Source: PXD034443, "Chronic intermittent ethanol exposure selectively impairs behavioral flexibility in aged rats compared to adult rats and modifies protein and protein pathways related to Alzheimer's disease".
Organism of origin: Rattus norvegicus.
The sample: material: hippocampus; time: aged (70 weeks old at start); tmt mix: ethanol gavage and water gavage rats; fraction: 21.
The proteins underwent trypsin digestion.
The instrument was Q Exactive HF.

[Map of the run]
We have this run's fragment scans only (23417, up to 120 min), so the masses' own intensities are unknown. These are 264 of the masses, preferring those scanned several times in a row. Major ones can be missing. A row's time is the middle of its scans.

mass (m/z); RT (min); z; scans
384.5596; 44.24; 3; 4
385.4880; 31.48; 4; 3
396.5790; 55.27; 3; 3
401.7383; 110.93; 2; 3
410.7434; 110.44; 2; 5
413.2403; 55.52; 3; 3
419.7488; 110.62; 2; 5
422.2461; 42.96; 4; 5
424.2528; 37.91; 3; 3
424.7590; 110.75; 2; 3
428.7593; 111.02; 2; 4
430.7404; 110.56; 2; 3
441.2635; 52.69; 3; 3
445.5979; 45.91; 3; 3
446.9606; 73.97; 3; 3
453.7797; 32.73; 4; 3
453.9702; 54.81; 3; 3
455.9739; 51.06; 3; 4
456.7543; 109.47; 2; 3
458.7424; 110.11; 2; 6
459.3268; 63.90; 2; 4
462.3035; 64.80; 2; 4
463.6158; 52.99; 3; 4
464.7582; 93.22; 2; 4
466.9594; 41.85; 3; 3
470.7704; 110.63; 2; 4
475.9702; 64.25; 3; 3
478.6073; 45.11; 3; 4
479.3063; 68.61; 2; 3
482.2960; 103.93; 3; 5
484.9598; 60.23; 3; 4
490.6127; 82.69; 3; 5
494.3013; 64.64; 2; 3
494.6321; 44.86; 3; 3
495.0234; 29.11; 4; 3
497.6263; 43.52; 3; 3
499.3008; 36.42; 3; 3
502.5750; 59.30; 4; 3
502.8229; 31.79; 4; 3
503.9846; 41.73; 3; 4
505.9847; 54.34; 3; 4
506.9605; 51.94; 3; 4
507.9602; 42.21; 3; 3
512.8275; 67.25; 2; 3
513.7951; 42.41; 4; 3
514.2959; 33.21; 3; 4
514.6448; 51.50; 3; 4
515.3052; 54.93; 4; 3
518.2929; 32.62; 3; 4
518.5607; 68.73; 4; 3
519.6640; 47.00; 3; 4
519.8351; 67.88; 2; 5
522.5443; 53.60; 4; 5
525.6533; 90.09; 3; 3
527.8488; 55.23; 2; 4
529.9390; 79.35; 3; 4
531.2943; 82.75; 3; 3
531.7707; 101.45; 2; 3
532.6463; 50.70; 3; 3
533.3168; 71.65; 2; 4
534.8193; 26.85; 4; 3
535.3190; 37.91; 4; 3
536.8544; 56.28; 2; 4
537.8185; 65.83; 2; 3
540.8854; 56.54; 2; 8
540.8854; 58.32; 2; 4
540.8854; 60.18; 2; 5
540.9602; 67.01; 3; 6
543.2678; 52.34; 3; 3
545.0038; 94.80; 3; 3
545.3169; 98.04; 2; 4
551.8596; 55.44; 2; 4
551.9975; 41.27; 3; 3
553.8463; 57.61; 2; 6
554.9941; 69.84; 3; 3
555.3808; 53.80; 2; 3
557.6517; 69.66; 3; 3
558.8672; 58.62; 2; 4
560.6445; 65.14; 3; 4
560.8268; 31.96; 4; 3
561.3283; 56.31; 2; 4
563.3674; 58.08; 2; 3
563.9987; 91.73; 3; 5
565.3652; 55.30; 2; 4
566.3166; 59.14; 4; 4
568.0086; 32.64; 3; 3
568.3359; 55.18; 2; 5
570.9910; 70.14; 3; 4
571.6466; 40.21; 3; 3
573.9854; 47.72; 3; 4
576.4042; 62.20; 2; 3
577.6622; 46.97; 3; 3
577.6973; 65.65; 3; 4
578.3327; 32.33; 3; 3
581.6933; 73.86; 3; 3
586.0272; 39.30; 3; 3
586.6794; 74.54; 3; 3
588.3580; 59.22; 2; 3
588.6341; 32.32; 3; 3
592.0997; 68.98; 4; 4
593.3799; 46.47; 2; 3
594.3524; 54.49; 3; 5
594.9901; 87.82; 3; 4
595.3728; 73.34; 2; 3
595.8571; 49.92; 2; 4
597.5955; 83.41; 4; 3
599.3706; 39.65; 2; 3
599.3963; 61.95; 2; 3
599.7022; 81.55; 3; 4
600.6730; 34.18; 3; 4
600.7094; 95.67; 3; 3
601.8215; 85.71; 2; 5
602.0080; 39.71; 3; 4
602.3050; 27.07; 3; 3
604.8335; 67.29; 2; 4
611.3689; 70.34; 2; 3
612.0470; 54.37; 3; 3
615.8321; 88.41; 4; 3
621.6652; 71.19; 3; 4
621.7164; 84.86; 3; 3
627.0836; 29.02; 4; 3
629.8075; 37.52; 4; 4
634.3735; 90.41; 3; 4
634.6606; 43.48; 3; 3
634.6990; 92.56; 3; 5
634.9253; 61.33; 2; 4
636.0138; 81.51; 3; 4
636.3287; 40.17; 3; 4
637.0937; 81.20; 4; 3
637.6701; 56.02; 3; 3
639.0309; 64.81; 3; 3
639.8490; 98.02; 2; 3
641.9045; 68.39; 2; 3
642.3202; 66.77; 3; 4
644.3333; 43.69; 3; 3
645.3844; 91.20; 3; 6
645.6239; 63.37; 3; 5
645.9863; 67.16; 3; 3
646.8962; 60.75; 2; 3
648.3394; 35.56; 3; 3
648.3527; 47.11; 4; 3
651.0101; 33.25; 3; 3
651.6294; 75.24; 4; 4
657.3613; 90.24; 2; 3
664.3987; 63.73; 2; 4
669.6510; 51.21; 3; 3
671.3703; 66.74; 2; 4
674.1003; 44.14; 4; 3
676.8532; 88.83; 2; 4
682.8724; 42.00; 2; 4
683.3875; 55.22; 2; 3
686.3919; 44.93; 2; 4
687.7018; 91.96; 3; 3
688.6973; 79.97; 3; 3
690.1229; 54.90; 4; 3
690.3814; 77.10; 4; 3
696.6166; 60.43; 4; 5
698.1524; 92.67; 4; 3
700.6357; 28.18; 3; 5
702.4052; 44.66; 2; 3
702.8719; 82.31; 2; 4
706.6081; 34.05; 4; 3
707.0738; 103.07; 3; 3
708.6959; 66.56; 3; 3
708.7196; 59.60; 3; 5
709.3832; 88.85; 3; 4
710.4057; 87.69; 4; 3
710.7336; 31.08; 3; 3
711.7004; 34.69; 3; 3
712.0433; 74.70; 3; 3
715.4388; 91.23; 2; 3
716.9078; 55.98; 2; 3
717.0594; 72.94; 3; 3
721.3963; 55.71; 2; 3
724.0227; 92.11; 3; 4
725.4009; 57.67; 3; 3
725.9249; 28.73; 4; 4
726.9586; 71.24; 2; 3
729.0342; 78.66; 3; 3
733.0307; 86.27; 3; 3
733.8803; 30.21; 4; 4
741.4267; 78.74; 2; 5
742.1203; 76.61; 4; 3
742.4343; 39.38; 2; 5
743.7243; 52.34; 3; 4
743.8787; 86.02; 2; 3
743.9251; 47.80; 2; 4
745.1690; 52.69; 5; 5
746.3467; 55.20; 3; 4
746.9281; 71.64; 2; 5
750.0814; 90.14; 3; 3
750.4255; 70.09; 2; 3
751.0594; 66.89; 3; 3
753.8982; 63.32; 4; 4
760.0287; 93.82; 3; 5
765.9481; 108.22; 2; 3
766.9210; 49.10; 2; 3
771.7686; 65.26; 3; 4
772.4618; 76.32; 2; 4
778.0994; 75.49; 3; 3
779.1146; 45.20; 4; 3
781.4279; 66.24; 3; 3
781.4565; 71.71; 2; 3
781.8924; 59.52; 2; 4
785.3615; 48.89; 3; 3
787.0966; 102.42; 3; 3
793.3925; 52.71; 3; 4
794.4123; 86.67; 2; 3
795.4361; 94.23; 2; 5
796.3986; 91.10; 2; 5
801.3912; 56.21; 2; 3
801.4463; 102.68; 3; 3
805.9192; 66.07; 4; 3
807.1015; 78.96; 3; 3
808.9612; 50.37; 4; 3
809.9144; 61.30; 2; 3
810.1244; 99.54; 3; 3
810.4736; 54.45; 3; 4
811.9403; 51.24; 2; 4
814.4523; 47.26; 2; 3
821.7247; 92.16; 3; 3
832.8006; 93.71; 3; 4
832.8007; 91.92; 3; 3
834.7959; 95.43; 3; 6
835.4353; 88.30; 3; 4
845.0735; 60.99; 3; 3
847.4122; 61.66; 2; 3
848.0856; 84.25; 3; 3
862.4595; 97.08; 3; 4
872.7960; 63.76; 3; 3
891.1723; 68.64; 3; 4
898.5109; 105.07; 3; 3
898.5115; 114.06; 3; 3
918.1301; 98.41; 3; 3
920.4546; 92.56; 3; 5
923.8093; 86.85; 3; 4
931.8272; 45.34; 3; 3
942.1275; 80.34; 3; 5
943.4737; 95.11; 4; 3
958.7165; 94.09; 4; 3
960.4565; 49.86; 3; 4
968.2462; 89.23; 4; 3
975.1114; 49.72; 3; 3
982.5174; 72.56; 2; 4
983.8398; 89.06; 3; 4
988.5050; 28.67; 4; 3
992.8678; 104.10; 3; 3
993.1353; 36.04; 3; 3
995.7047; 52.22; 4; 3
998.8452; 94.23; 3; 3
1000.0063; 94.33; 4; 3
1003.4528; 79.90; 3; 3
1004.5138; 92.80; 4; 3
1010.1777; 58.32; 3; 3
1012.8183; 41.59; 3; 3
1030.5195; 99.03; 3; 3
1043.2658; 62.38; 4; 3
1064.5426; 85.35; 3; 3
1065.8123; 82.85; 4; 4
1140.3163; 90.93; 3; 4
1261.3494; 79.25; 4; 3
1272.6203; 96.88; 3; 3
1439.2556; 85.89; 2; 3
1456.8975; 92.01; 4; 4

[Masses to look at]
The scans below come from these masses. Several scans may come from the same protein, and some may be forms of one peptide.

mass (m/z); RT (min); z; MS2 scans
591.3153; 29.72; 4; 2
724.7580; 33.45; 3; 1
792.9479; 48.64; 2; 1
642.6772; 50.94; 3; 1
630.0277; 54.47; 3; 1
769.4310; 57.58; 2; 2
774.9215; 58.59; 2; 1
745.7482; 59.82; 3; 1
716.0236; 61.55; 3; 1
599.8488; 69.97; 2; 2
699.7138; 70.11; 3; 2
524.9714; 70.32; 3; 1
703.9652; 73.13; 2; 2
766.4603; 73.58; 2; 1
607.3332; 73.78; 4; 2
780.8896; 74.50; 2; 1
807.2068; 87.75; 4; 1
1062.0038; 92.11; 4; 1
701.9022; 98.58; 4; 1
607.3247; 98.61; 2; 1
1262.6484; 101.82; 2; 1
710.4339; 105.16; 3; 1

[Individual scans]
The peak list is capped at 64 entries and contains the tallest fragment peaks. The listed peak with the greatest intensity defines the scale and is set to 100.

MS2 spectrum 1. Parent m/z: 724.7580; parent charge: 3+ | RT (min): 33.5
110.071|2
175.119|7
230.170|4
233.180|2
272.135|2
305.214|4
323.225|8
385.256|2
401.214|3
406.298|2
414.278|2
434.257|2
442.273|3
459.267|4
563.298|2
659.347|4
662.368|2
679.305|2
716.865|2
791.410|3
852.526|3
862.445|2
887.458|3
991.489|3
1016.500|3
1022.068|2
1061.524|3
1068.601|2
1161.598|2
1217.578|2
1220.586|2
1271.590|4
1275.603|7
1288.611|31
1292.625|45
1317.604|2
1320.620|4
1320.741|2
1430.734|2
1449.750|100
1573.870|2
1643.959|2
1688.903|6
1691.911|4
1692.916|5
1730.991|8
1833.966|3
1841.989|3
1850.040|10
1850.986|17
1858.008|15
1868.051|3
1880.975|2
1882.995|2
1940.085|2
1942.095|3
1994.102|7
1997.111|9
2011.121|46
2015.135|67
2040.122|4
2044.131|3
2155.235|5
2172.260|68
Putative peptide: unknown

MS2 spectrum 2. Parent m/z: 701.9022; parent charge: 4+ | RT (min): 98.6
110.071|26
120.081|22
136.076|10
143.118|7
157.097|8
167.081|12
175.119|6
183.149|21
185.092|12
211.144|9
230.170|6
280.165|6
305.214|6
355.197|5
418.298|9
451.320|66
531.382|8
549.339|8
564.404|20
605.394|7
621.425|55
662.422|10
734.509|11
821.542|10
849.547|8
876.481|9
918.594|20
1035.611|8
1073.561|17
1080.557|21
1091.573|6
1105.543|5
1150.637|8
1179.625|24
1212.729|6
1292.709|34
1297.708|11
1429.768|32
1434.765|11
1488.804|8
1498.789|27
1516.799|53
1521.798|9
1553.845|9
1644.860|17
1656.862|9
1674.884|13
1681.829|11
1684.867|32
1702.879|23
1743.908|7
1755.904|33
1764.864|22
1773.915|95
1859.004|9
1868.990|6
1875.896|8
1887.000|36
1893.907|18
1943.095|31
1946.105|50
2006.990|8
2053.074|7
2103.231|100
Putative peptide: [+304.2071]-MLISSEDVLHSWAIPSLGLK[+304.2071], 0.98
Protein: Cytochrome c oxidase subunit 2 (Mt-co2, Q5UAJ6)
What each peak is: 110.071 [imm(H)] | 157.097 [internal PS-CO] | 167.081 [internal PS-H2O] | 183.149 [internal IP-CO] | 185.092 [internal PS] | 211.144 [internal IP] | 305.214 [intact tag] | 355.197 [internal PSLG] | 451.320 [y1] | 549.339 [b2] | 564.404 [y2] | 621.425 [y3] | 662.422 [b3] | 734.509 [y4] | 821.542 [y5] | 918.594 [y6] | 1080.557 [b7] | 1179.625 [b8] | 1292.709 [b9] | 1429.768 [b10] | 1488.804 [a11] | 1498.789 [b11-H2O] | 1516.799 [b11] | 1674.884 [a12] | 1684.867 [b12-H2O] | 1702.879 [b12] | 1755.904 [b13-H2O] | 1773.915 [b13] | 1859.004 [a14] | 1868.990 [b14-H2O] | 1887.000 [b14] | 2053.074 [b16-H2O]

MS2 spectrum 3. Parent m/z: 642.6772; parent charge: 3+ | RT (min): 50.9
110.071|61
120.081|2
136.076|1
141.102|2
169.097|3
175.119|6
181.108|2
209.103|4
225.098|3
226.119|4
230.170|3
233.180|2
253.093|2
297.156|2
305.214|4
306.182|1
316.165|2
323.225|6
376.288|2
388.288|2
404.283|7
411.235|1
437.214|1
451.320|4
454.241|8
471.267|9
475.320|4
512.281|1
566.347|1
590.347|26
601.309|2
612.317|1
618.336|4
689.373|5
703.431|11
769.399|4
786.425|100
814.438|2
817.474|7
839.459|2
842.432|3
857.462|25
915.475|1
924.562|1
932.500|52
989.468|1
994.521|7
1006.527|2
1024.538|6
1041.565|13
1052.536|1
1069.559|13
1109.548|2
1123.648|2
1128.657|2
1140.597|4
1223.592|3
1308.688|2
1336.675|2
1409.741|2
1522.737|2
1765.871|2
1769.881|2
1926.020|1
Putative peptide: [+304.2071]-VADINDHAPAFPQAR, 0.99
Protein: Protocadherin-16 (Dchs1, D4ACX8)
What each peak is: 110.071 [imm(H)] | 120.081 [imm(F)] | 141.102 [internal AP-CO] | 169.097 [internal AP] | 175.119 [y1] | 181.108 [internal HA-CO] | 209.103 [internal HA] | 225.098 [internal DH-CO] | 226.119 [internal PQ] | 253.093 [internal DH] | 297.156 [internal PQA] | 305.214 [intact tag] | 316.165 [internal PAF] | 376.288 [a1] | 404.283 [b1] | 454.241 [y4-NH3] | 471.267 [y4] | 475.320 [b2] | 590.347 [b3] | 601.309 [y5-NH3] | 612.317 [internal PAFPQA] | 618.336 [y5] | 689.373 [y6] | 703.431 [b4] | 769.399 [y7-NH3] | 786.425 [y7] | 817.474 [b5] | 857.462 [y8] | 915.475 [b6-NH3] | 932.500 [b6] | 994.521 [y9] | 1041.565 [a7] | 1052.536 [b7-NH3] | 1069.559 [b7] | 1109.548 [y10] | 1140.597 [b8] | 1223.592 [y11] | 1308.688 [b10] | 1336.675 [y12] | 1522.737 [y14] | 1926.020 [parent]

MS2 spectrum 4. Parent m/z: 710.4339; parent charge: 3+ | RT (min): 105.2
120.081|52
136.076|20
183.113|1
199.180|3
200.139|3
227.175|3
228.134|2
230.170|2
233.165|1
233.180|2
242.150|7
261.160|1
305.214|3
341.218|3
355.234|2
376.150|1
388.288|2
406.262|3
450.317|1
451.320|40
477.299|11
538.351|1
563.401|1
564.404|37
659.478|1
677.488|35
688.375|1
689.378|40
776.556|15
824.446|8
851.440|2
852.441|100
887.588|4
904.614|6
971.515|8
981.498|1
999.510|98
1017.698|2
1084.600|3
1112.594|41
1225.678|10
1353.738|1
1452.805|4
Putative peptide: [+304.2071]-TAPDYFLLQVLLK[+304.2071], 0.99
Protein: SUMO-activating enzyme subunit 1 (Sae1, Q6AXQ0)
What each peak is: 120.081 [imm(F)] | 136.076 [imm(Y)] | 199.180 [internal LL-CO] | 200.139 [internal QV-CO] | 227.175 [internal LL] | 228.134 [internal QV] | 233.165 [internal FL-CO] | 242.150 [internal LQ] | 261.160 [internal FL] | 305.214 [intact tag] | 341.218 [internal LQV] | 355.234 [internal LLQ] | 376.150 [internal PDY] | 406.262 [b1] | 451.320 [y1] | 477.299 [b2] | 564.404 [y2] | 659.478 [y3-H2O] | 677.488 [y3] | 689.378 [b4] | 776.556 [y4] | 824.446 [a5] | 852.441 [b5] | 887.588 [y5-NH3] | 904.614 [y5] | 971.515 [a6] | 981.498 [b6-H2O] | 999.510 [b6] | 1017.698 [y6] | 1084.600 [a7] | 1112.594 [b7] | 1225.678 [b8] | 1353.738 [b9] | 1452.805 [b10]

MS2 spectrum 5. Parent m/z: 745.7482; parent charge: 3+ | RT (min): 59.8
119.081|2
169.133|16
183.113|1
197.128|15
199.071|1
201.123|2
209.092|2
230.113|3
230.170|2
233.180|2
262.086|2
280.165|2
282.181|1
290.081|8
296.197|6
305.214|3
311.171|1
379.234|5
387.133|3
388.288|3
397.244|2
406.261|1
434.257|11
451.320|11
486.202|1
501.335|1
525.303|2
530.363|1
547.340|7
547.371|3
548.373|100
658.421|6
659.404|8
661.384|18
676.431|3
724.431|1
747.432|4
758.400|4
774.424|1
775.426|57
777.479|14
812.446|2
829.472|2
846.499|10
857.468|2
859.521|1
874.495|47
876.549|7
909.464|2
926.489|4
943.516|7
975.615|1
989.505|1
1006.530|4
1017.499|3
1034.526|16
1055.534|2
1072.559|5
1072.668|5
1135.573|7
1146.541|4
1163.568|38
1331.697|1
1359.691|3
Putative peptide: [+304.2071]-ELNNVC[+57.0215]EPVVTQPK[+304.2071], 0.99
Protein: Heat shock protein 105 kDa (Hsph1, Q66HA8)
What each peak is: 169.133 [internal PV-CO] | 183.113 [internal VT-H2O] | 197.128 [internal PV] | 201.123 [internal VT] | 230.113 [internal TQ] | 262.086 [internal C[+57.0215]E-CO] | 290.081 [internal C[+57.0215]E] | 296.197 [internal PVV] | 305.214 [intact tag] | 387.133 [internal C[+57.0215]EP] | 397.244 [internal PVVT] | 406.261 [a1] | 434.257 [b1] | 451.320 [y1] | 486.202 [internal VC[+57.0215]EP] | 525.303 [internal PVVTQ] | 530.363 [y2-H2O] | 547.340 [b2] | 548.373 [y2] | 658.421 [y3-H2O] | 659.404 [y3-NH3] | 661.384 [b3] | 676.431 [y3] | 747.432 [a4] | 758.400 [b4-NH3] | 775.426 [b4] | 777.479 [y4] | 846.499 [a5] | 857.468 [b5-NH3] | 859.521 [y5-NH3] | 874.495 [b5] | 876.549 [y5] | 975.615 [y6] | 1006.530 [a6] | 1017.499 [b6-NH3] | 1034.526 [b6] | 1072.668 [y7] | 1135.573 [a7] | 1146.541 [b7-NH3] | 1163.568 [b7] | 1331.697 [a9] | 1359.691 [b9]

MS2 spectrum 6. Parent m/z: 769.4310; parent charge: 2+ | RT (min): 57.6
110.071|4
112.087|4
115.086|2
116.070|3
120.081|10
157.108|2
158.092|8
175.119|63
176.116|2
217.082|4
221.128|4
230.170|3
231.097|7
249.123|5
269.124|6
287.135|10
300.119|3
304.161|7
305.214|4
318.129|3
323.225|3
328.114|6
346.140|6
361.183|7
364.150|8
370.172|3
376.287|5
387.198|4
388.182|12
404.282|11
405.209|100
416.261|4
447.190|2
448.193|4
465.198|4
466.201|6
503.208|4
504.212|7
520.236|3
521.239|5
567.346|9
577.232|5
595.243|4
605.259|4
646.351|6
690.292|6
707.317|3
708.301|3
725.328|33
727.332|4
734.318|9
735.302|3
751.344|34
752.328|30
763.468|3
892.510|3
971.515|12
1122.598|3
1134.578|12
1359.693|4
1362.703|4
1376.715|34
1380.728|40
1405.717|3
Putative peptide: [+304.2071]-VYPVETELQR, 0.99
Protein: Acyl-CoA dehydrogenase family, member 10 (Acad10, A0ABZ3NNP8)
What each peak is: 112.087 [imm(R-NH3)] | 157.108 [y1-H2O] | 158.092 [y1-NH3] | 175.119 [y1] | 305.214 [intact tag] | 376.287 [a1] | 404.282 [b1] | 416.261 [y3] | 567.346 [b2] | 646.351 [y5] | 763.468 [b4] | 892.510 [b5] | 971.515 [y8] | 1122.598 [b7] | 1134.578 [y9]

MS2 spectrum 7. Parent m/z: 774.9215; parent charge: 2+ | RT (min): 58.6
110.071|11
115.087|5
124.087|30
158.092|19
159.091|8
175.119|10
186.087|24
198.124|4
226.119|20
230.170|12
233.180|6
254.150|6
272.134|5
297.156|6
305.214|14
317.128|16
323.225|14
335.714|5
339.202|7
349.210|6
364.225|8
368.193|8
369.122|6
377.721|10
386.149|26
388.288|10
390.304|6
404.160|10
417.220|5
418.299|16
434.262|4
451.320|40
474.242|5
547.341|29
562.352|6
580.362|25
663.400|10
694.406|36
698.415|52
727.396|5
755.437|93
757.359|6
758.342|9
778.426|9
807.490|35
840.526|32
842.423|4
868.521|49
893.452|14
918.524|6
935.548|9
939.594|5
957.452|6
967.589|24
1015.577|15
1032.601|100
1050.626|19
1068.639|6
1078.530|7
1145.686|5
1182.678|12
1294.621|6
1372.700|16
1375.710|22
Putative peptide: NAMSLPQLNEK[+304.2071], 0.99
Protein: CDC42 effector protein (Rho GTPase binding) 4 (Predicted), isoform CRA_a (Cdc42ep4, A0A8I5Y758)
What each peak is: 158.092 [a2] | 186.087 [b2] | 305.214 [intact tag] | 317.128 [b3] | 339.202 [internal LPQ] | 386.149 [b4-H2O] | 404.160 [b4] | 451.320 [y1] | 562.352 [y2-H2O] | 580.362 [y2] | 694.406 [y3] | 807.490 [y4] | 918.524 [y5-NH3] | 935.548 [y5] | 1015.577 [y6-NH3] | 1032.601 [y6] | 1145.686 [y7]

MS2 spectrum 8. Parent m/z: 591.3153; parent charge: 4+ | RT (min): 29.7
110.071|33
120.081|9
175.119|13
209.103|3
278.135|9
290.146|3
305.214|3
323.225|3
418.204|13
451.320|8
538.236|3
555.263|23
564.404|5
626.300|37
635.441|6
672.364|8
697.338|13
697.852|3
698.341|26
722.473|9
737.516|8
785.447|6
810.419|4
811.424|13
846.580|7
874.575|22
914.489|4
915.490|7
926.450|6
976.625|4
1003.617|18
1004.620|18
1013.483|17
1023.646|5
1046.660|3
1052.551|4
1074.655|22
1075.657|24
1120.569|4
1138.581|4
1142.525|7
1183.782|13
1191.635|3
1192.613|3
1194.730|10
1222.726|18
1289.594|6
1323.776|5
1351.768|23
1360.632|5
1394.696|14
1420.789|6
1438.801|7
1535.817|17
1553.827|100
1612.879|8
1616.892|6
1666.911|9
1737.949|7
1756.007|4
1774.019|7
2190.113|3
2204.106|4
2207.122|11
Putative peptide: [+304.2071]-K[+304.2071]HEAFESDLAAHQDR, 0.99
Protein: Alpha-actinin-1 (Actn1, Q9Z1P2) (or a close relative)
What each peak is: 110.071 [imm(H)] | 120.081 [imm(F)] | 175.119 [y1] | 278.135 [y4²⁺] | 290.146 [y2] | 305.214 [intact tag] | 418.204 [y3] | 538.236 [y4-NH3] | 555.263 [y4] | 626.300 [y5] | 697.338 [y6] | 737.516 [b1] | 810.419 [y7] | 846.580 [a2] | 874.575 [b2] | 1003.617 [b3] | 1004.620 [b3 isotope] | 1046.660 [a4] | 1074.655 [b4] | 1075.657 [b4 isotope]

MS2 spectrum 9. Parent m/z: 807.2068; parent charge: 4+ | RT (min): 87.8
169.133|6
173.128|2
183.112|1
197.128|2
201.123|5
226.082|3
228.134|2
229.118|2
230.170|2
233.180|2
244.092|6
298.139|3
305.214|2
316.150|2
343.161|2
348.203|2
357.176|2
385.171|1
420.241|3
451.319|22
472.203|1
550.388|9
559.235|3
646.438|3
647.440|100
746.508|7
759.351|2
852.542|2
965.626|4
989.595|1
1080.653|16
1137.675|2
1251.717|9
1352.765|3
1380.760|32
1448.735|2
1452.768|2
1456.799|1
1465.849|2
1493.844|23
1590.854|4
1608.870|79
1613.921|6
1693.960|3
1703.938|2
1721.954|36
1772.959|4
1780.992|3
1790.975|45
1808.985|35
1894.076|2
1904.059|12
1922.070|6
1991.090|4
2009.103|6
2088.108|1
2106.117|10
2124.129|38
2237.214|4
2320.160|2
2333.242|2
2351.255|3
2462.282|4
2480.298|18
Putative peptide: [+304.2071]-DK[+304.2071]LDGNELDLSLSDLNEVPVK[+304.2071], 0.99
Protein: Leucine-rich repeat-containing protein 59 (Lrrc59, Q5RJR8)
What each peak is: 169.133 [internal VP-CO] | 173.128 [internal LS-CO] | 183.112 [internal LS-H2O] | 197.128 [internal VP] | 201.123 [internal LS] | 226.082 [internal NE-H2O] | 228.134 [internal LN] | 229.118 [internal LD] | 244.092 [internal NE] | 298.139 [internal DLS-H2O] | 305.214 [intact tag] | 316.150 [internal DLS] | 343.161 [internal DLN] | 357.176 [internal NEL] | 420.241 [b1] | 451.319 [y1] | 472.203 [internal NELD] | 550.388 [y2] | 647.440 [y3] | 746.508 [y4] | 852.542 [b2] | 965.626 [b3] | 989.595 [y6] | 1080.653 [b4] | 1137.675 [b5] | 1251.717 [b6] | 1352.765 [a7] | 1380.760 [b7] | 1465.849 [a8] | 1493.844 [b8] | 1590.854 [b9-H2O] | 1608.870 [b9] | 1693.960 [a10] | 1703.938 [b10-H2O] | 1721.954 [b10] | 1780.992 [a11] | 1790.975 [b11-H2O] | 1808.985 [b11] | 1894.076 [a12] | 1904.059 [b12-H2O] | 1922.070 [b12] | 1991.090 [b13-H2O] | 2009.103 [b13] | 2106.117 [b14-H2O] | 2124.129 [b14] | 2237.214 [b15] | 2333.242 [b16-H2O] | 2351.255 [b16] | 2462.282 [b17-H2O] | 2480.298 [b17]

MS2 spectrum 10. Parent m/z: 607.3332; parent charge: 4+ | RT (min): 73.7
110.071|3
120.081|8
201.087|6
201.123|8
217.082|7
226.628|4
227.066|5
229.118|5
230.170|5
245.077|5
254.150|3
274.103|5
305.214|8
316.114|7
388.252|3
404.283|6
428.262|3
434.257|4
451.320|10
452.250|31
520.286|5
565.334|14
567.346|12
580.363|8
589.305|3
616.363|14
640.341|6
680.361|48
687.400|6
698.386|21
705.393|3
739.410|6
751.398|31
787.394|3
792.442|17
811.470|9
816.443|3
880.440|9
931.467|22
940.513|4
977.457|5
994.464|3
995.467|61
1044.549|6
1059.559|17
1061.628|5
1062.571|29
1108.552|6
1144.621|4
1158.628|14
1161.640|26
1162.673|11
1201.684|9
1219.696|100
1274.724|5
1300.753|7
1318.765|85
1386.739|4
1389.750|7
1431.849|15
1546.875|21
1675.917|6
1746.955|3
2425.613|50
Putative peptide: [+304.2071]-M[+15.9949]LDAEDIVGTLRPDEK[+304.2071], 0.99
Protein: a variant or close relative of Alpha-actinin-1 (Actn1, Q9Z1P2)
What each peak is: 201.087 [internal AE] | 201.123 [internal LD-CO] | 217.082 [internal ED-CO] | 227.066 [internal ED-H2O] | 229.118 [internal LD] | 245.077 [internal ED] | 305.214 [intact tag] | 316.114 [internal DAE] | 428.262 [internal GTLR] | 451.320 [y1] | 452.250 [b1] | 565.334 [b2] | 580.363 [y2] | 616.363 [b3-CH4SO] | 680.361 [b3] | 687.400 [b4-CH4SO] | 751.398 [b4] | 792.442 [y4] | 816.443 [b5-CH4SO] | 880.440 [b5] | 931.467 [b6-CH4SO] | 977.457 [b6-H2O] | 995.467 [b6] | 1044.549 [b7-CH4SO] | 1061.628 [y6] | 1108.552 [b7] | 1162.673 [y7] | 1201.684 [y8-H2O] | 1219.696 [y8] | 1300.753 [y9-H2O] | 1318.765 [y9] | 1431.849 [y10] | 1546.875 [y11] | 1675.917 [y12] | 1746.955 [y13]

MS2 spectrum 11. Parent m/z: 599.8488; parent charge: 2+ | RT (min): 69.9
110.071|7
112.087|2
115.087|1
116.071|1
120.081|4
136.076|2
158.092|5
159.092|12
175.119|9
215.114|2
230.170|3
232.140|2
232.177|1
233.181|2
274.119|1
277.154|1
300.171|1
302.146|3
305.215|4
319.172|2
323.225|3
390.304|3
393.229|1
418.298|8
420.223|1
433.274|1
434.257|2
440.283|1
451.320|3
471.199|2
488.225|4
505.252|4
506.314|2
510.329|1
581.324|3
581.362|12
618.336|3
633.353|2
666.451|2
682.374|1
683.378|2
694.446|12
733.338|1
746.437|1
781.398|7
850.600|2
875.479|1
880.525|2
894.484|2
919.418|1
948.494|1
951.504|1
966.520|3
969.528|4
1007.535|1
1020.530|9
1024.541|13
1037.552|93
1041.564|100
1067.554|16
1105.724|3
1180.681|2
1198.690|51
Putative peptide: [+304.2071]-LYIWSGR, 0.99
Protein: Host cell factor 1 (Hcfc1, D3ZN95)
What each peak is: 112.087 [imm(R-NH3)] | 136.076 [imm(Y)] | 158.092 [y1-NH3] | 159.092 [imm(W)] | 175.119 [y1] | 215.114 [y2-NH3] | 232.140 [y2] | 302.146 [y3-NH3] | 305.215 [intact tag] | 319.172 [y3] | 390.304 [a1] | 418.298 [b1] | 488.225 [y4-NH3] | 505.252 [y4] | 581.362 [b2] | 618.336 [y5] | 666.451 [a3] | 694.446 [b3] | 781.398 [y6] | 880.525 [b4] | 1198.690 [parent]

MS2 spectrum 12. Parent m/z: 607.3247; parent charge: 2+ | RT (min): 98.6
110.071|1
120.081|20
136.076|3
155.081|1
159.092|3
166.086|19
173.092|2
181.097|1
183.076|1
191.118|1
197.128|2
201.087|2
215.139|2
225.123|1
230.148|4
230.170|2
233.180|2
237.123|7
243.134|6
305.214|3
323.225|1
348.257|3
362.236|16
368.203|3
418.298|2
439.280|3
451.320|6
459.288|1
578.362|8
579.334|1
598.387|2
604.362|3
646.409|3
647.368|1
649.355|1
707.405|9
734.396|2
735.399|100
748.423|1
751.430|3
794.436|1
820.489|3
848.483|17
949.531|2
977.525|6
Putative peptide: [+304.2071]-GPFELEAF, 0.99
Protein: Heat shock protein 105 kDa (Hsph1, Q66HA8)
What each peak is: 120.081 [imm(F)] | 166.086 [y1] | 173.092 [internal EA-CO] | 183.076 [internal EA-H2O] | 201.087 [internal EA] | 215.139 [internal EL-CO] | 225.123 [internal EL-H2O] | 237.123 [y2] | 243.134 [internal EL] | 305.214 [intact tag] | 362.236 [b1] | 459.288 [b2] | 578.362 [a3] | 707.405 [a4] | 735.399 [b4] | 820.489 [a5] | 848.483 [b5] | 949.531 [a6] | 977.525 [b6]

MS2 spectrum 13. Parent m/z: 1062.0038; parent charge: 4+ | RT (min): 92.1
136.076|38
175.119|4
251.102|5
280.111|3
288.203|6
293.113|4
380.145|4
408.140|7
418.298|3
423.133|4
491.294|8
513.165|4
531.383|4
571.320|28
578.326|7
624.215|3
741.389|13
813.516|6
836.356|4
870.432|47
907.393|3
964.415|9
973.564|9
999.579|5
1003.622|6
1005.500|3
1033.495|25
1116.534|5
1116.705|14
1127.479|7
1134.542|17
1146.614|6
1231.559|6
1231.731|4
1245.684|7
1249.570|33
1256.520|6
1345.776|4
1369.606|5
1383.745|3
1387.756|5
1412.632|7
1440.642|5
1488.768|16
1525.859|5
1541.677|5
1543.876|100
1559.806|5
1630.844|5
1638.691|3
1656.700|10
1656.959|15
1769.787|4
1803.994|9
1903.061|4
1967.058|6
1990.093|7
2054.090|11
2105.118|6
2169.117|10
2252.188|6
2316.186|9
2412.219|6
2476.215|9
Putative peptide: [+304.2071]-WSYEYTDYEDLC[+57.0215]FDSYM[+15.9949]IPTNDLK[+304.2071]PGELR, 0.99
Protein: Cytochrome c oxidase subunit 2 (Mt-co2, Q5UAJ6)
What each peak is: 136.076 [imm(Y)] | 175.119 [y1] | 251.102 [internal SY] | 288.203 [y2] | 293.113 [internal YE] | 380.145 [internal SYE] | 408.140 [internal DYE] | 423.133 [internal C[+57.0215]FD] | 491.294 [b1] | 513.165 [internal DSYM[+15.9949]] | 571.320 [y5] | 578.326 [b2] | 741.389 [b3] | 870.432 [b4] | 973.564 [internal PTNDLK[+304.2071]] | 1003.622 [y6] | 1005.500 [a5] | 1033.495 [b5] | 1116.534 [b6-H2O] | 1116.705 [y7] | 1134.542 [b6] | 1231.559 [b7-H2O] | 1231.731 [y8] | 1249.570 [b7] | 1345.776 [y9] | 1412.632 [b8] | 1525.859 [y11-H2O] | 1541.677 [b9] | 1543.876 [y11] | 1638.691 [b10-H2O] | 1656.700 [b10] | 1656.959 [y12] | 1769.787 [b11] | 1803.994 [y13] | 1903.061 [y14-CH4SO] | 1967.058 [y14] | 1990.093 [y15-CH4SO] | 2054.090 [y15] | 2105.118 [y16-CH4SO] | 2169.117 [y16] | 2252.188 [y17-CH4SO] | 2316.186 [y17] | 2412.219 [y18-CH4SO] | 2476.215 [y18]

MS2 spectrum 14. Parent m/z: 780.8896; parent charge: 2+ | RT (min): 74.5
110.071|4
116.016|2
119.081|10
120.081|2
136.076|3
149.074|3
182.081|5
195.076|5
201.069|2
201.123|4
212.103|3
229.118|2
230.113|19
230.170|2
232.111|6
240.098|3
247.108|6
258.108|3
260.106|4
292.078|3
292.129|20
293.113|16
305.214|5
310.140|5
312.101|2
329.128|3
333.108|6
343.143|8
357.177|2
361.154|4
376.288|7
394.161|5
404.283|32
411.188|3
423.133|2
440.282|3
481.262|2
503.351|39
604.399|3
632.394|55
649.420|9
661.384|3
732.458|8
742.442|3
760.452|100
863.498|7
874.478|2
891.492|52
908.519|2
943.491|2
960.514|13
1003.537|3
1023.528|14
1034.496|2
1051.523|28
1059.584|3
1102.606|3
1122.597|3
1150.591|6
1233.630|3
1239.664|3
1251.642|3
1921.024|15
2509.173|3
Putative peptide: [+304.2071]-VVEQMC[+57.0215]VTQY, 0.99
Protein: Major prion protein (Prnp, P13852)
What each peak is: 136.076 [imm(Y)] | 182.081 [y1] | 201.123 [internal VT] | 212.103 [internal TQ-H2O] | 229.118 [internal VE] | 230.113 [internal TQ] | 232.111 [internal QM-CO] | 240.098 [internal EQ-H2O] | 258.108 [internal EQ] | 260.106 [internal QM] | 292.078 [internal MC[+57.0215]] | 292.129 [y2-H2O] | 293.113 [y2-NH3] | 305.214 [intact tag] | 310.140 [y2] | 343.143 [internal C[+57.0215]VT-H2O] | 357.177 [internal VEQ] | 361.154 [internal C[+57.0215]VT] | 376.288 [a1] | 394.161 [y3-NH3] | 404.283 [b1] | 411.188 [y3] | 503.351 [b2] | 604.399 [a3] | 632.394 [b3] | 732.458 [a4] | 742.442 [b4-H2O] | 760.452 [b4] | 863.498 [a5] | 891.492 [b5] | 1023.528 [a6] | 1034.496 [b6-NH3] | 1051.523 [b6] | 1122.597 [a7] | 1150.591 [b7] | 1233.630 [b8-H2O] | 1251.642 [b8]

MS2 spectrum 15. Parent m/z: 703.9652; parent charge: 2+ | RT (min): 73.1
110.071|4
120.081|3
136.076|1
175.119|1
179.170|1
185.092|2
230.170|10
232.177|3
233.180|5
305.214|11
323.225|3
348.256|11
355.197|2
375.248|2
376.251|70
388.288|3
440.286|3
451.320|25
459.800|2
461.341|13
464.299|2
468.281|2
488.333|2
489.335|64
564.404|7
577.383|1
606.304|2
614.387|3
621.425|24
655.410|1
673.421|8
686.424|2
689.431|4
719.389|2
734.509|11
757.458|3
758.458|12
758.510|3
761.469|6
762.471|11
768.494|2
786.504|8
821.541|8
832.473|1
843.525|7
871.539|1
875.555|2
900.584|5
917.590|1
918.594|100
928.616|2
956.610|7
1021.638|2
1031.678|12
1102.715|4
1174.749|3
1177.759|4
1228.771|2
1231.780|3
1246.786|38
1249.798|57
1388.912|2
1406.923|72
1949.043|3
Compared with scan 2, the neutral mass is about 1397.66 Da lighter. Recurring here: that scan's y1, y2, y3, y4, y5 and y6. Moved by the same mass: that scan's b13 to 376.251 (b1 here), b14 to 489.335 (b2 here).
Putative peptide: [+304.2071]-AIPSLGLK[+304.2071], 0.99
Protein: Cytochrome c oxidase subunit 2 (Mt-co2, Q5UAJ6)
What each peak is: 185.092 [internal PS] | 305.214 [intact tag] | 348.256 [a1] | 355.197 [internal PSLG] | 376.251 [b1] | 451.320 [y1] | 459.800 [y6²⁺] | 461.341 [a2] | 468.281 [internal PSLGL] | 489.335 [b2] | 564.404 [y2] | 621.425 [y3] | 655.410 [b4-H2O] | 673.421 [b4] | 734.509 [y4] | 758.510 [a5] | 768.494 [b5-H2O] | 786.504 [b5] | 821.541 [y5] | 843.525 [b6] | 900.584 [y6-H2O] | 918.594 [y6] | 928.616 [a7] | 956.610 [b7] | 1031.678 [y7] | 1406.923 [parent]

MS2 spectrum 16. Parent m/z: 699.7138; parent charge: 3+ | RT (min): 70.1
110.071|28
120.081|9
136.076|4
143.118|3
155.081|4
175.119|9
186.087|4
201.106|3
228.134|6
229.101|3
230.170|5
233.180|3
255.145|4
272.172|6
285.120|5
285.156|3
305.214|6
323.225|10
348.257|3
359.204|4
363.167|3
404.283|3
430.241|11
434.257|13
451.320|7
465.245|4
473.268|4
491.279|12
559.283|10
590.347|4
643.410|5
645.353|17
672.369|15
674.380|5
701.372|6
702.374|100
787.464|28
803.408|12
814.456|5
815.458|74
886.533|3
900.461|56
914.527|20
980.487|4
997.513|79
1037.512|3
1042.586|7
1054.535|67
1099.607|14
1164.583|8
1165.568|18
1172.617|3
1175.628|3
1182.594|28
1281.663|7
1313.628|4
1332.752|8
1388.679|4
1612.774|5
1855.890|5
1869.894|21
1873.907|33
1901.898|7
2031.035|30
Putative peptide: [+304.2071]-EGPGGIVQGPPMLEASPR at M+1, 0.90
Protein: CDC42 effector protein (Rho GTPase binding) 4 (Predicted), isoform CRA_a (Cdc42ep4, A0A8I5Y758)
What each peak is: 155.081 [internal GP] | 175.119 [y1] | 186.087 [internal QG] | 201.106 [internal PM-CO] | 228.134 [internal VQ] | 229.101 [internal PM] | 255.145 [y2-NH3] | 272.172 [y2] | 285.156 [internal VQG] | 305.214 [intact tag] | 359.204 [y3] | 430.241 [y4] | 434.257 [b1] | 473.268 [b2-H2O] | 491.279 [b2] | 559.283 [y5] | 645.353 [b4] | 672.369 [y6] | 674.380 [a5] | 702.374 [b5] | 787.464 [a6] | 803.408 [y7] | 815.458 [b6] | 886.533 [a7] | 900.461 [y8] | 914.527 [b7] | 980.487 [y9-NH3] | 997.513 [y9] | 1037.512 [y10-NH3] | 1042.586 [b8] | 1054.535 [y10] | 1099.607 [b9] | 1164.583 [y11-H2O] | 1165.568 [y11-NH3] | 1182.594 [y11] | 1281.663 [y12]

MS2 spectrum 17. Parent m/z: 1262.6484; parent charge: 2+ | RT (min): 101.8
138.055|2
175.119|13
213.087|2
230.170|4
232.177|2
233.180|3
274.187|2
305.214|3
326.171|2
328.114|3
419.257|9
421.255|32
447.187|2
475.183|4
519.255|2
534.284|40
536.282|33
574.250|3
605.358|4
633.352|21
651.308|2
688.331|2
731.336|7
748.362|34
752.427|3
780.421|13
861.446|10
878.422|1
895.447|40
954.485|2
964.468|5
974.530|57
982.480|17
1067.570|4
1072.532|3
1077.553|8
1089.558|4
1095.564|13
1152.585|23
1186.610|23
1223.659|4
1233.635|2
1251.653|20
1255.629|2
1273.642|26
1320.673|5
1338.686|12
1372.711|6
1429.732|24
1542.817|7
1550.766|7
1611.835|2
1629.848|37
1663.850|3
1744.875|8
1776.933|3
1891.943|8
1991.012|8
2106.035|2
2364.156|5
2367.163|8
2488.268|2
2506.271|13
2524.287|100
Putative peptide: [+304.2071]-NDVFDSLGVSPDLLPDDFVR, 0.99
Protein: SUMO-activating enzyme subunit 1 (Sae1, Q6AXQ0)
What each peak is: 175.119 [y1] | 213.087 [internal PD] | 274.187 [y2] | 305.214 [intact tag] | 326.171 [internal PDL] | 328.114 [internal PDD] | 419.257 [b1] | 421.255 [y3] | 475.183 [internal PDDF] | 519.255 [y4-NH3] | 534.284 [b2] | 536.282 [y4] | 574.250 [internal PDDFV] | 605.358 [a3] | 633.352 [b3] | 651.308 [y5] | 731.336 [y6-NH3] | 748.362 [y6] | 752.427 [a4] | 780.421 [b4] | 861.446 [y7] | 878.422 [b5-NH3] | 895.447 [b5] | 954.485 [a6] | 964.468 [b6-H2O] | 974.530 [y8] | 982.480 [b6] | 1067.570 [a7] | 1072.532 [y9-NH3] | 1077.553 [b7-H2O] | 1089.558 [y9] | 1095.564 [b7] | 1152.585 [b8] | 1186.610 [y10] | 1223.659 [a9] | 1233.635 [b9-H2O] | 1251.653 [b9] | 1255.629 [y11-H2O] | 1273.642 [y11] | 1320.673 [b10-H2O] | 1338.686 [b10] | 1372.711 [y12] | 1429.732 [y13] | 1542.817 [y14] | 1550.766 [b12] | 1611.835 [y15-H2O] | 1629.848 [y15] | 1663.850 [b13] | 1744.875 [y16] | 1776.933 [b14] | 1891.943 [y17] | 1991.012 [y18] | 2106.035 [y19] | 2524.287 [parent]

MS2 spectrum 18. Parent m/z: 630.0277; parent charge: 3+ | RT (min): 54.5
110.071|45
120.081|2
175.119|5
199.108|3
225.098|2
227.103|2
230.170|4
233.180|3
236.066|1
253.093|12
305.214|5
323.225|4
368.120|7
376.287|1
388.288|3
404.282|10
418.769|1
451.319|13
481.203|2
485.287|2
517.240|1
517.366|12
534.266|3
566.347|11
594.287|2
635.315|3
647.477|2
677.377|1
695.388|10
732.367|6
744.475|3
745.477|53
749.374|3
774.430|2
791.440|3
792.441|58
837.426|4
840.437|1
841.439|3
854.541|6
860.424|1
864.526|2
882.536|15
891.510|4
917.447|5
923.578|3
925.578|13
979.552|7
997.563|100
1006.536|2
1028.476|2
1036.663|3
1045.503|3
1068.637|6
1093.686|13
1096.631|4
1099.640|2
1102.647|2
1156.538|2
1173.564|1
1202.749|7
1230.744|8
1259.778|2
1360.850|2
Putative peptide: [+304.2071]-VLLDHDVPEDK[+304.2071], 0.99
Protein: Uridine-cytidine kinase (Uckl1, A0A8I6GA89)
What each peak is: 110.071 [imm(H)] | 199.108 [internal PE-CO] | 225.098 [internal DH-CO] | 227.103 [internal PE] | 253.093 [internal DH] | 305.214 [intact tag] | 368.120 [internal DHD] | 376.287 [a1] | 404.282 [b1] | 451.319 [y1] | 481.203 [internal LDHD] | 517.366 [b2] | 566.347 [y2] | 677.377 [y3-H2O] | 695.388 [y3] | 745.477 [b4] | 774.430 [y4-H2O] | 792.441 [y4] | 854.541 [a5] | 864.526 [b5-H2O] | 882.536 [b5] | 891.510 [y5] | 979.552 [b6-H2O] | 997.563 [b6] | 1006.536 [y6] | 1068.637 [a7] | 1096.631 [b7]

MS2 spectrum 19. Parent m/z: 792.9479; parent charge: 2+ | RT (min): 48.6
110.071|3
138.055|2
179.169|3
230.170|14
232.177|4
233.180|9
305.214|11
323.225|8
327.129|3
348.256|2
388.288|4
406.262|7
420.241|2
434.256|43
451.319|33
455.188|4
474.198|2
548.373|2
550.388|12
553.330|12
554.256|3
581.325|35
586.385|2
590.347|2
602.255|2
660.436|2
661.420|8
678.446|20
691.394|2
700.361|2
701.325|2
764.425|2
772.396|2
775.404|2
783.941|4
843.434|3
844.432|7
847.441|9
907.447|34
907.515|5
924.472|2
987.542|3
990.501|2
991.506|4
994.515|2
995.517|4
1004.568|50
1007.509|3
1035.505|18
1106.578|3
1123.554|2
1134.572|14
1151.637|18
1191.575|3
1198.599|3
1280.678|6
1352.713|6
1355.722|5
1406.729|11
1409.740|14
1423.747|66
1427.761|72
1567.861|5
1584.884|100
Putative peptide: [+304.2071]-EFPNDQVK[+304.2071], 0.99
Protein: F-box protein 44 (Fbxo44, D4A6R1)
What each peak is: 305.214 [intact tag] | 327.129 [internal PND] | 406.262 [a1] | 434.256 [b1] | 451.319 [y1] | 455.188 [internal PNDQ] | 474.198 [internal FPND] | 550.388 [y2] | 553.330 [a2] | 554.256 [internal PNDQV] | 581.325 [b2] | 660.436 [y3-H2O] | 661.420 [y3-NH3] | 678.446 [y3] | 783.941 [parent-H2O²⁺] | 907.447 [b5] | 907.515 [y5] | 987.542 [y6-NH3] | 1004.568 [y6] | 1007.509 [a6] | 1035.505 [b6] | 1106.578 [a7] | 1134.572 [b7] | 1151.637 [y7] | 1584.884 [parent]

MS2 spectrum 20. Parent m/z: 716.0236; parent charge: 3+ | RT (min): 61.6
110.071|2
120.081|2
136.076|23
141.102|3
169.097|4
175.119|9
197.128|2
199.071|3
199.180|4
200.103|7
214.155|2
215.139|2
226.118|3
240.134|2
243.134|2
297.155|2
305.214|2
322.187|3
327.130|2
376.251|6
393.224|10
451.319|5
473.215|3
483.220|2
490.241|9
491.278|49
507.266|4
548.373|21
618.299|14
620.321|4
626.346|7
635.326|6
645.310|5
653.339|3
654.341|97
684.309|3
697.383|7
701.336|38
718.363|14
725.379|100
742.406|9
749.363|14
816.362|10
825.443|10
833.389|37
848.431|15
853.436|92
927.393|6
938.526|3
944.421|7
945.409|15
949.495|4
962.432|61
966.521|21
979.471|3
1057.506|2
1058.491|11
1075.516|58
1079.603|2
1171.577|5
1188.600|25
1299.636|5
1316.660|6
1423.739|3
Putative peptide: [+304.2071]-ADSFNLSLSAMSQEWR, 0.40; else anything else, 0.60
Protein: FRAS1 related extracellular matrix 2 (Frem2, D3ZG74), if the peptide is right
What each peak is: 120.081 [imm(F)] | 175.119 [y1] | 305.214 [intact tag] | 376.251 [b1] | 473.215 [y3-NH3] | 490.241 [y3] | 491.278 [b2] | 618.299 [y4] | 697.383 [a4] | 725.379 [b4]

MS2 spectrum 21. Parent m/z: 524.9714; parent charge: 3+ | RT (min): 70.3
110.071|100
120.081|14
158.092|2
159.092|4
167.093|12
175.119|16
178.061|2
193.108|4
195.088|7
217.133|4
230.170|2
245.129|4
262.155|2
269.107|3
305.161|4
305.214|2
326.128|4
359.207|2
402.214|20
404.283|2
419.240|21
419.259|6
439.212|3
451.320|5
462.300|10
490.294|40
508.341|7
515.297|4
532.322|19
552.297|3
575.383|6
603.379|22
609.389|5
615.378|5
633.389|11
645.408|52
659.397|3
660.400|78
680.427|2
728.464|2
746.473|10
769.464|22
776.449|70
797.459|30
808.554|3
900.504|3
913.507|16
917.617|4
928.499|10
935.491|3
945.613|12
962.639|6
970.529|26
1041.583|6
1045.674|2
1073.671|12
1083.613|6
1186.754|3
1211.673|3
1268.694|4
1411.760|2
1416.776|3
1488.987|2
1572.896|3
Putative peptide: [+304.2071]-GGAIGHMLLPFR, 0.99
Protein: Short chain dehydrogenase/reductase family 39U, member 1 (Sdr39u1, A0A8I6AMY4)
What each peak is: 110.071 [imm(H)] | 120.081 [imm(F)] | 158.092 [y1-NH3] | 167.093 [internal GH-CO] | 175.119 [y1] | 195.088 [internal GH] | 217.133 [internal PF-CO] | 245.129 [internal PF] | 269.107 [internal HM] | 305.161 [y2-NH3] | 305.214 [intact tag] | 326.128 [internal GHM] | 402.214 [y3-NH3] | 419.240 [y3] | 419.259 [b2] | 439.212 [internal IGHM] | 462.300 [a3] | 490.294 [b3] | 515.297 [y4-NH3] | 532.322 [y4] | 575.383 [a4] | 603.379 [b4] | 645.408 [y5] | 660.400 [b5] | 769.464 [a6] | 776.449 [y6] | 797.459 [b6] | 900.504 [a7] | 913.507 [y7] | 928.499 [b7] | 970.529 [y8] | 1041.583 [b8] | 1083.613 [y9] | 1211.673 [y11] | 1572.896 [parent]

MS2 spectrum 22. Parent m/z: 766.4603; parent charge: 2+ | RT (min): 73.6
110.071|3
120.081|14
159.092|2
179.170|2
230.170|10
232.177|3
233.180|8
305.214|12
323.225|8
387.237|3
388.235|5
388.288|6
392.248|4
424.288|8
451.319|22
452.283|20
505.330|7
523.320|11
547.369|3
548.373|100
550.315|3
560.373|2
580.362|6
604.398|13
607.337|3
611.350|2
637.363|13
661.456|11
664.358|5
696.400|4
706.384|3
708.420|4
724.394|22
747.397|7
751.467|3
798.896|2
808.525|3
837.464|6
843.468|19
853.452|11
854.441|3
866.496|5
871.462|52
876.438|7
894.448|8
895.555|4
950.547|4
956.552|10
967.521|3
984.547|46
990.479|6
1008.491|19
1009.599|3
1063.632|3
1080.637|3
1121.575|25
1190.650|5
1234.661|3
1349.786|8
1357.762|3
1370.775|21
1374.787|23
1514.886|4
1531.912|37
Putative peptide: [+304.2071]-FANSFIPK[+304.2071], 0.99
Protein: Vacuolar protein sorting-associated protein 53 homolog (Vps53, A6HGU5)
What each peak is: 120.081 [imm(F)] | 305.214 [intact tag] | 424.288 [a1] | 451.319 [y1] | 452.283 [b1] | 523.320 [b2] | 548.373 [y2] | 637.363 [b3] | 661.456 [y3] | 696.400 [a4] | 706.384 [b4-H2O] | 724.394 [b4] | 808.525 [y4] | 843.468 [a5] | 853.452 [b5-H2O] | 854.441 [b5-NH3] | 871.462 [b5] | 895.555 [y5] | 956.552 [a6] | 967.521 [b6-NH3] | 984.547 [b6] | 1009.599 [y6] | 1080.637 [y7] | 1531.912 [parent]

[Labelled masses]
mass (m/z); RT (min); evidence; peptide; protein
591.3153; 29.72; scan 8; [+304.2071]-K[+304.2071]HEAFESDLAAHQDR; Actn1 (or a close relative)
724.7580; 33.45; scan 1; unassigned; -
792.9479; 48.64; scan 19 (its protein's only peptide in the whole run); [+304.2071]-EFPNDQVK[+304.2071]; Fbxo44 (rests on one peptide)
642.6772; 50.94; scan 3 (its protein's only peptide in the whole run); [+304.2071]-VADINDHAPAFPQAR; Dchs1 (rests on one peptide)
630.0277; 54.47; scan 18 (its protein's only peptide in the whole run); [+304.2071]-VLLDHDVPEDK[+304.2071]; Uckl1 (rests on one peptide)
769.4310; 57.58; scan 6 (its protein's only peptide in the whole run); [+304.2071]-VYPVETELQR; Acad10 (rests on one peptide)
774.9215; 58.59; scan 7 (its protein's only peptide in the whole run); NAMSLPQLNEK[+304.2071]; Cdc42ep4 (rests on one peptide)
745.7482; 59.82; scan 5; [+304.2071]-ELNNVC[+57.0215]EPVVTQPK[+304.2071]; Hsph1
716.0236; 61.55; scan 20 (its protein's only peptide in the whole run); [+304.2071]-ADSFNLSLSAMSQEWR (only a guess); Frem2, if the peptide is right (rests on one peptide)
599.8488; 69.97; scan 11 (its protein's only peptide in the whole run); [+304.2071]-LYIWSGR; Hcfc1 (rests on one peptide)
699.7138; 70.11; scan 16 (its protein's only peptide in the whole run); [+304.2071]-EGPGGIVQGPPMLEASPR at M+1; Cdc42ep4 (rests on one peptide)
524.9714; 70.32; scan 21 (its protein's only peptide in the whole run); [+304.2071]-GGAIGHMLLPFR; Sdr39u1 (rests on one peptide)
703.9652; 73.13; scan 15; [+304.2071]-AIPSLGLK[+304.2071]; Mt-co2
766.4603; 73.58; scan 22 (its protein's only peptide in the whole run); [+304.2071]-FANSFIPK[+304.2071]; Vps53 (rests on one peptide)
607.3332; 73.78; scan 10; [+304.2071]-M[+15.9949]LDAEDIVGTLRPDEK[+304.2071]; a variant or close relative of Actn1
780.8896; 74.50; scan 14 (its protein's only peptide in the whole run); [+304.2071]-VVEQMC[+57.0215]VTQY; Prnp (rests on one peptide)
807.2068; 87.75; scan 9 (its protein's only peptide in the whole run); [+304.2071]-DK[+304.2071]LDGNELDLSLSDLNEVPVK[+304.2071]; Lrrc59 (rests on one peptide)
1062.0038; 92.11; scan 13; [+304.2071]-WSYEYTDYEDLC[+57.0215]FDSYM[+15.9949]IPTNDLK[+304.2071]PGELR; Mt-co2
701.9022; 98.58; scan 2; [+304.2071]-MLISSEDVLHSWAIPSLGLK[+304.2071]; Mt-co2
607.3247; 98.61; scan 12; [+304.2071]-GPFELEAF; Hsph1
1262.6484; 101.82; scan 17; [+304.2071]-NDVFDSLGVSPDLLPDDFVR; Sae1
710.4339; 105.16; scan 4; [+304.2071]-TAPDYFLLQVLLK[+304.2071]; Sae1

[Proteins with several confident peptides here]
- Scans 2, 13 and 15: 3 peptides of Cytochrome c oxidase subunit 2 (Mt-co2, Q5UAJ6). These scans cover residues 106-134 and 152-171 of its 227 residues.
- Scans 4 and 17: 2 peptides of SUMO-activating enzyme subunit 1 (Sae1, Q6AXQ0). These scans cover residues 239-251 and 277-296 of its 349 residues.
- Scans 5 and 12: 2 peptides of Heat shock protein 105 kDa (Hsph1, Q66HA8). These scans cover residues 438-445 and 792-805 of its 858 residues.
- Scans 7 and 16: 2 peptides of CDC42 effector protein (Rho GTPase binding) 4 (Predicted), isoform CRA_a (Cdc42ep4, A0A8I5Y758). These scans cover residues 113-123 and 238-255 of its 350 residues.
- Scans 8 and 10: 2 peptides of Alpha-actinin-1 (Actn1, Q9Z1P2) or of its close relatives.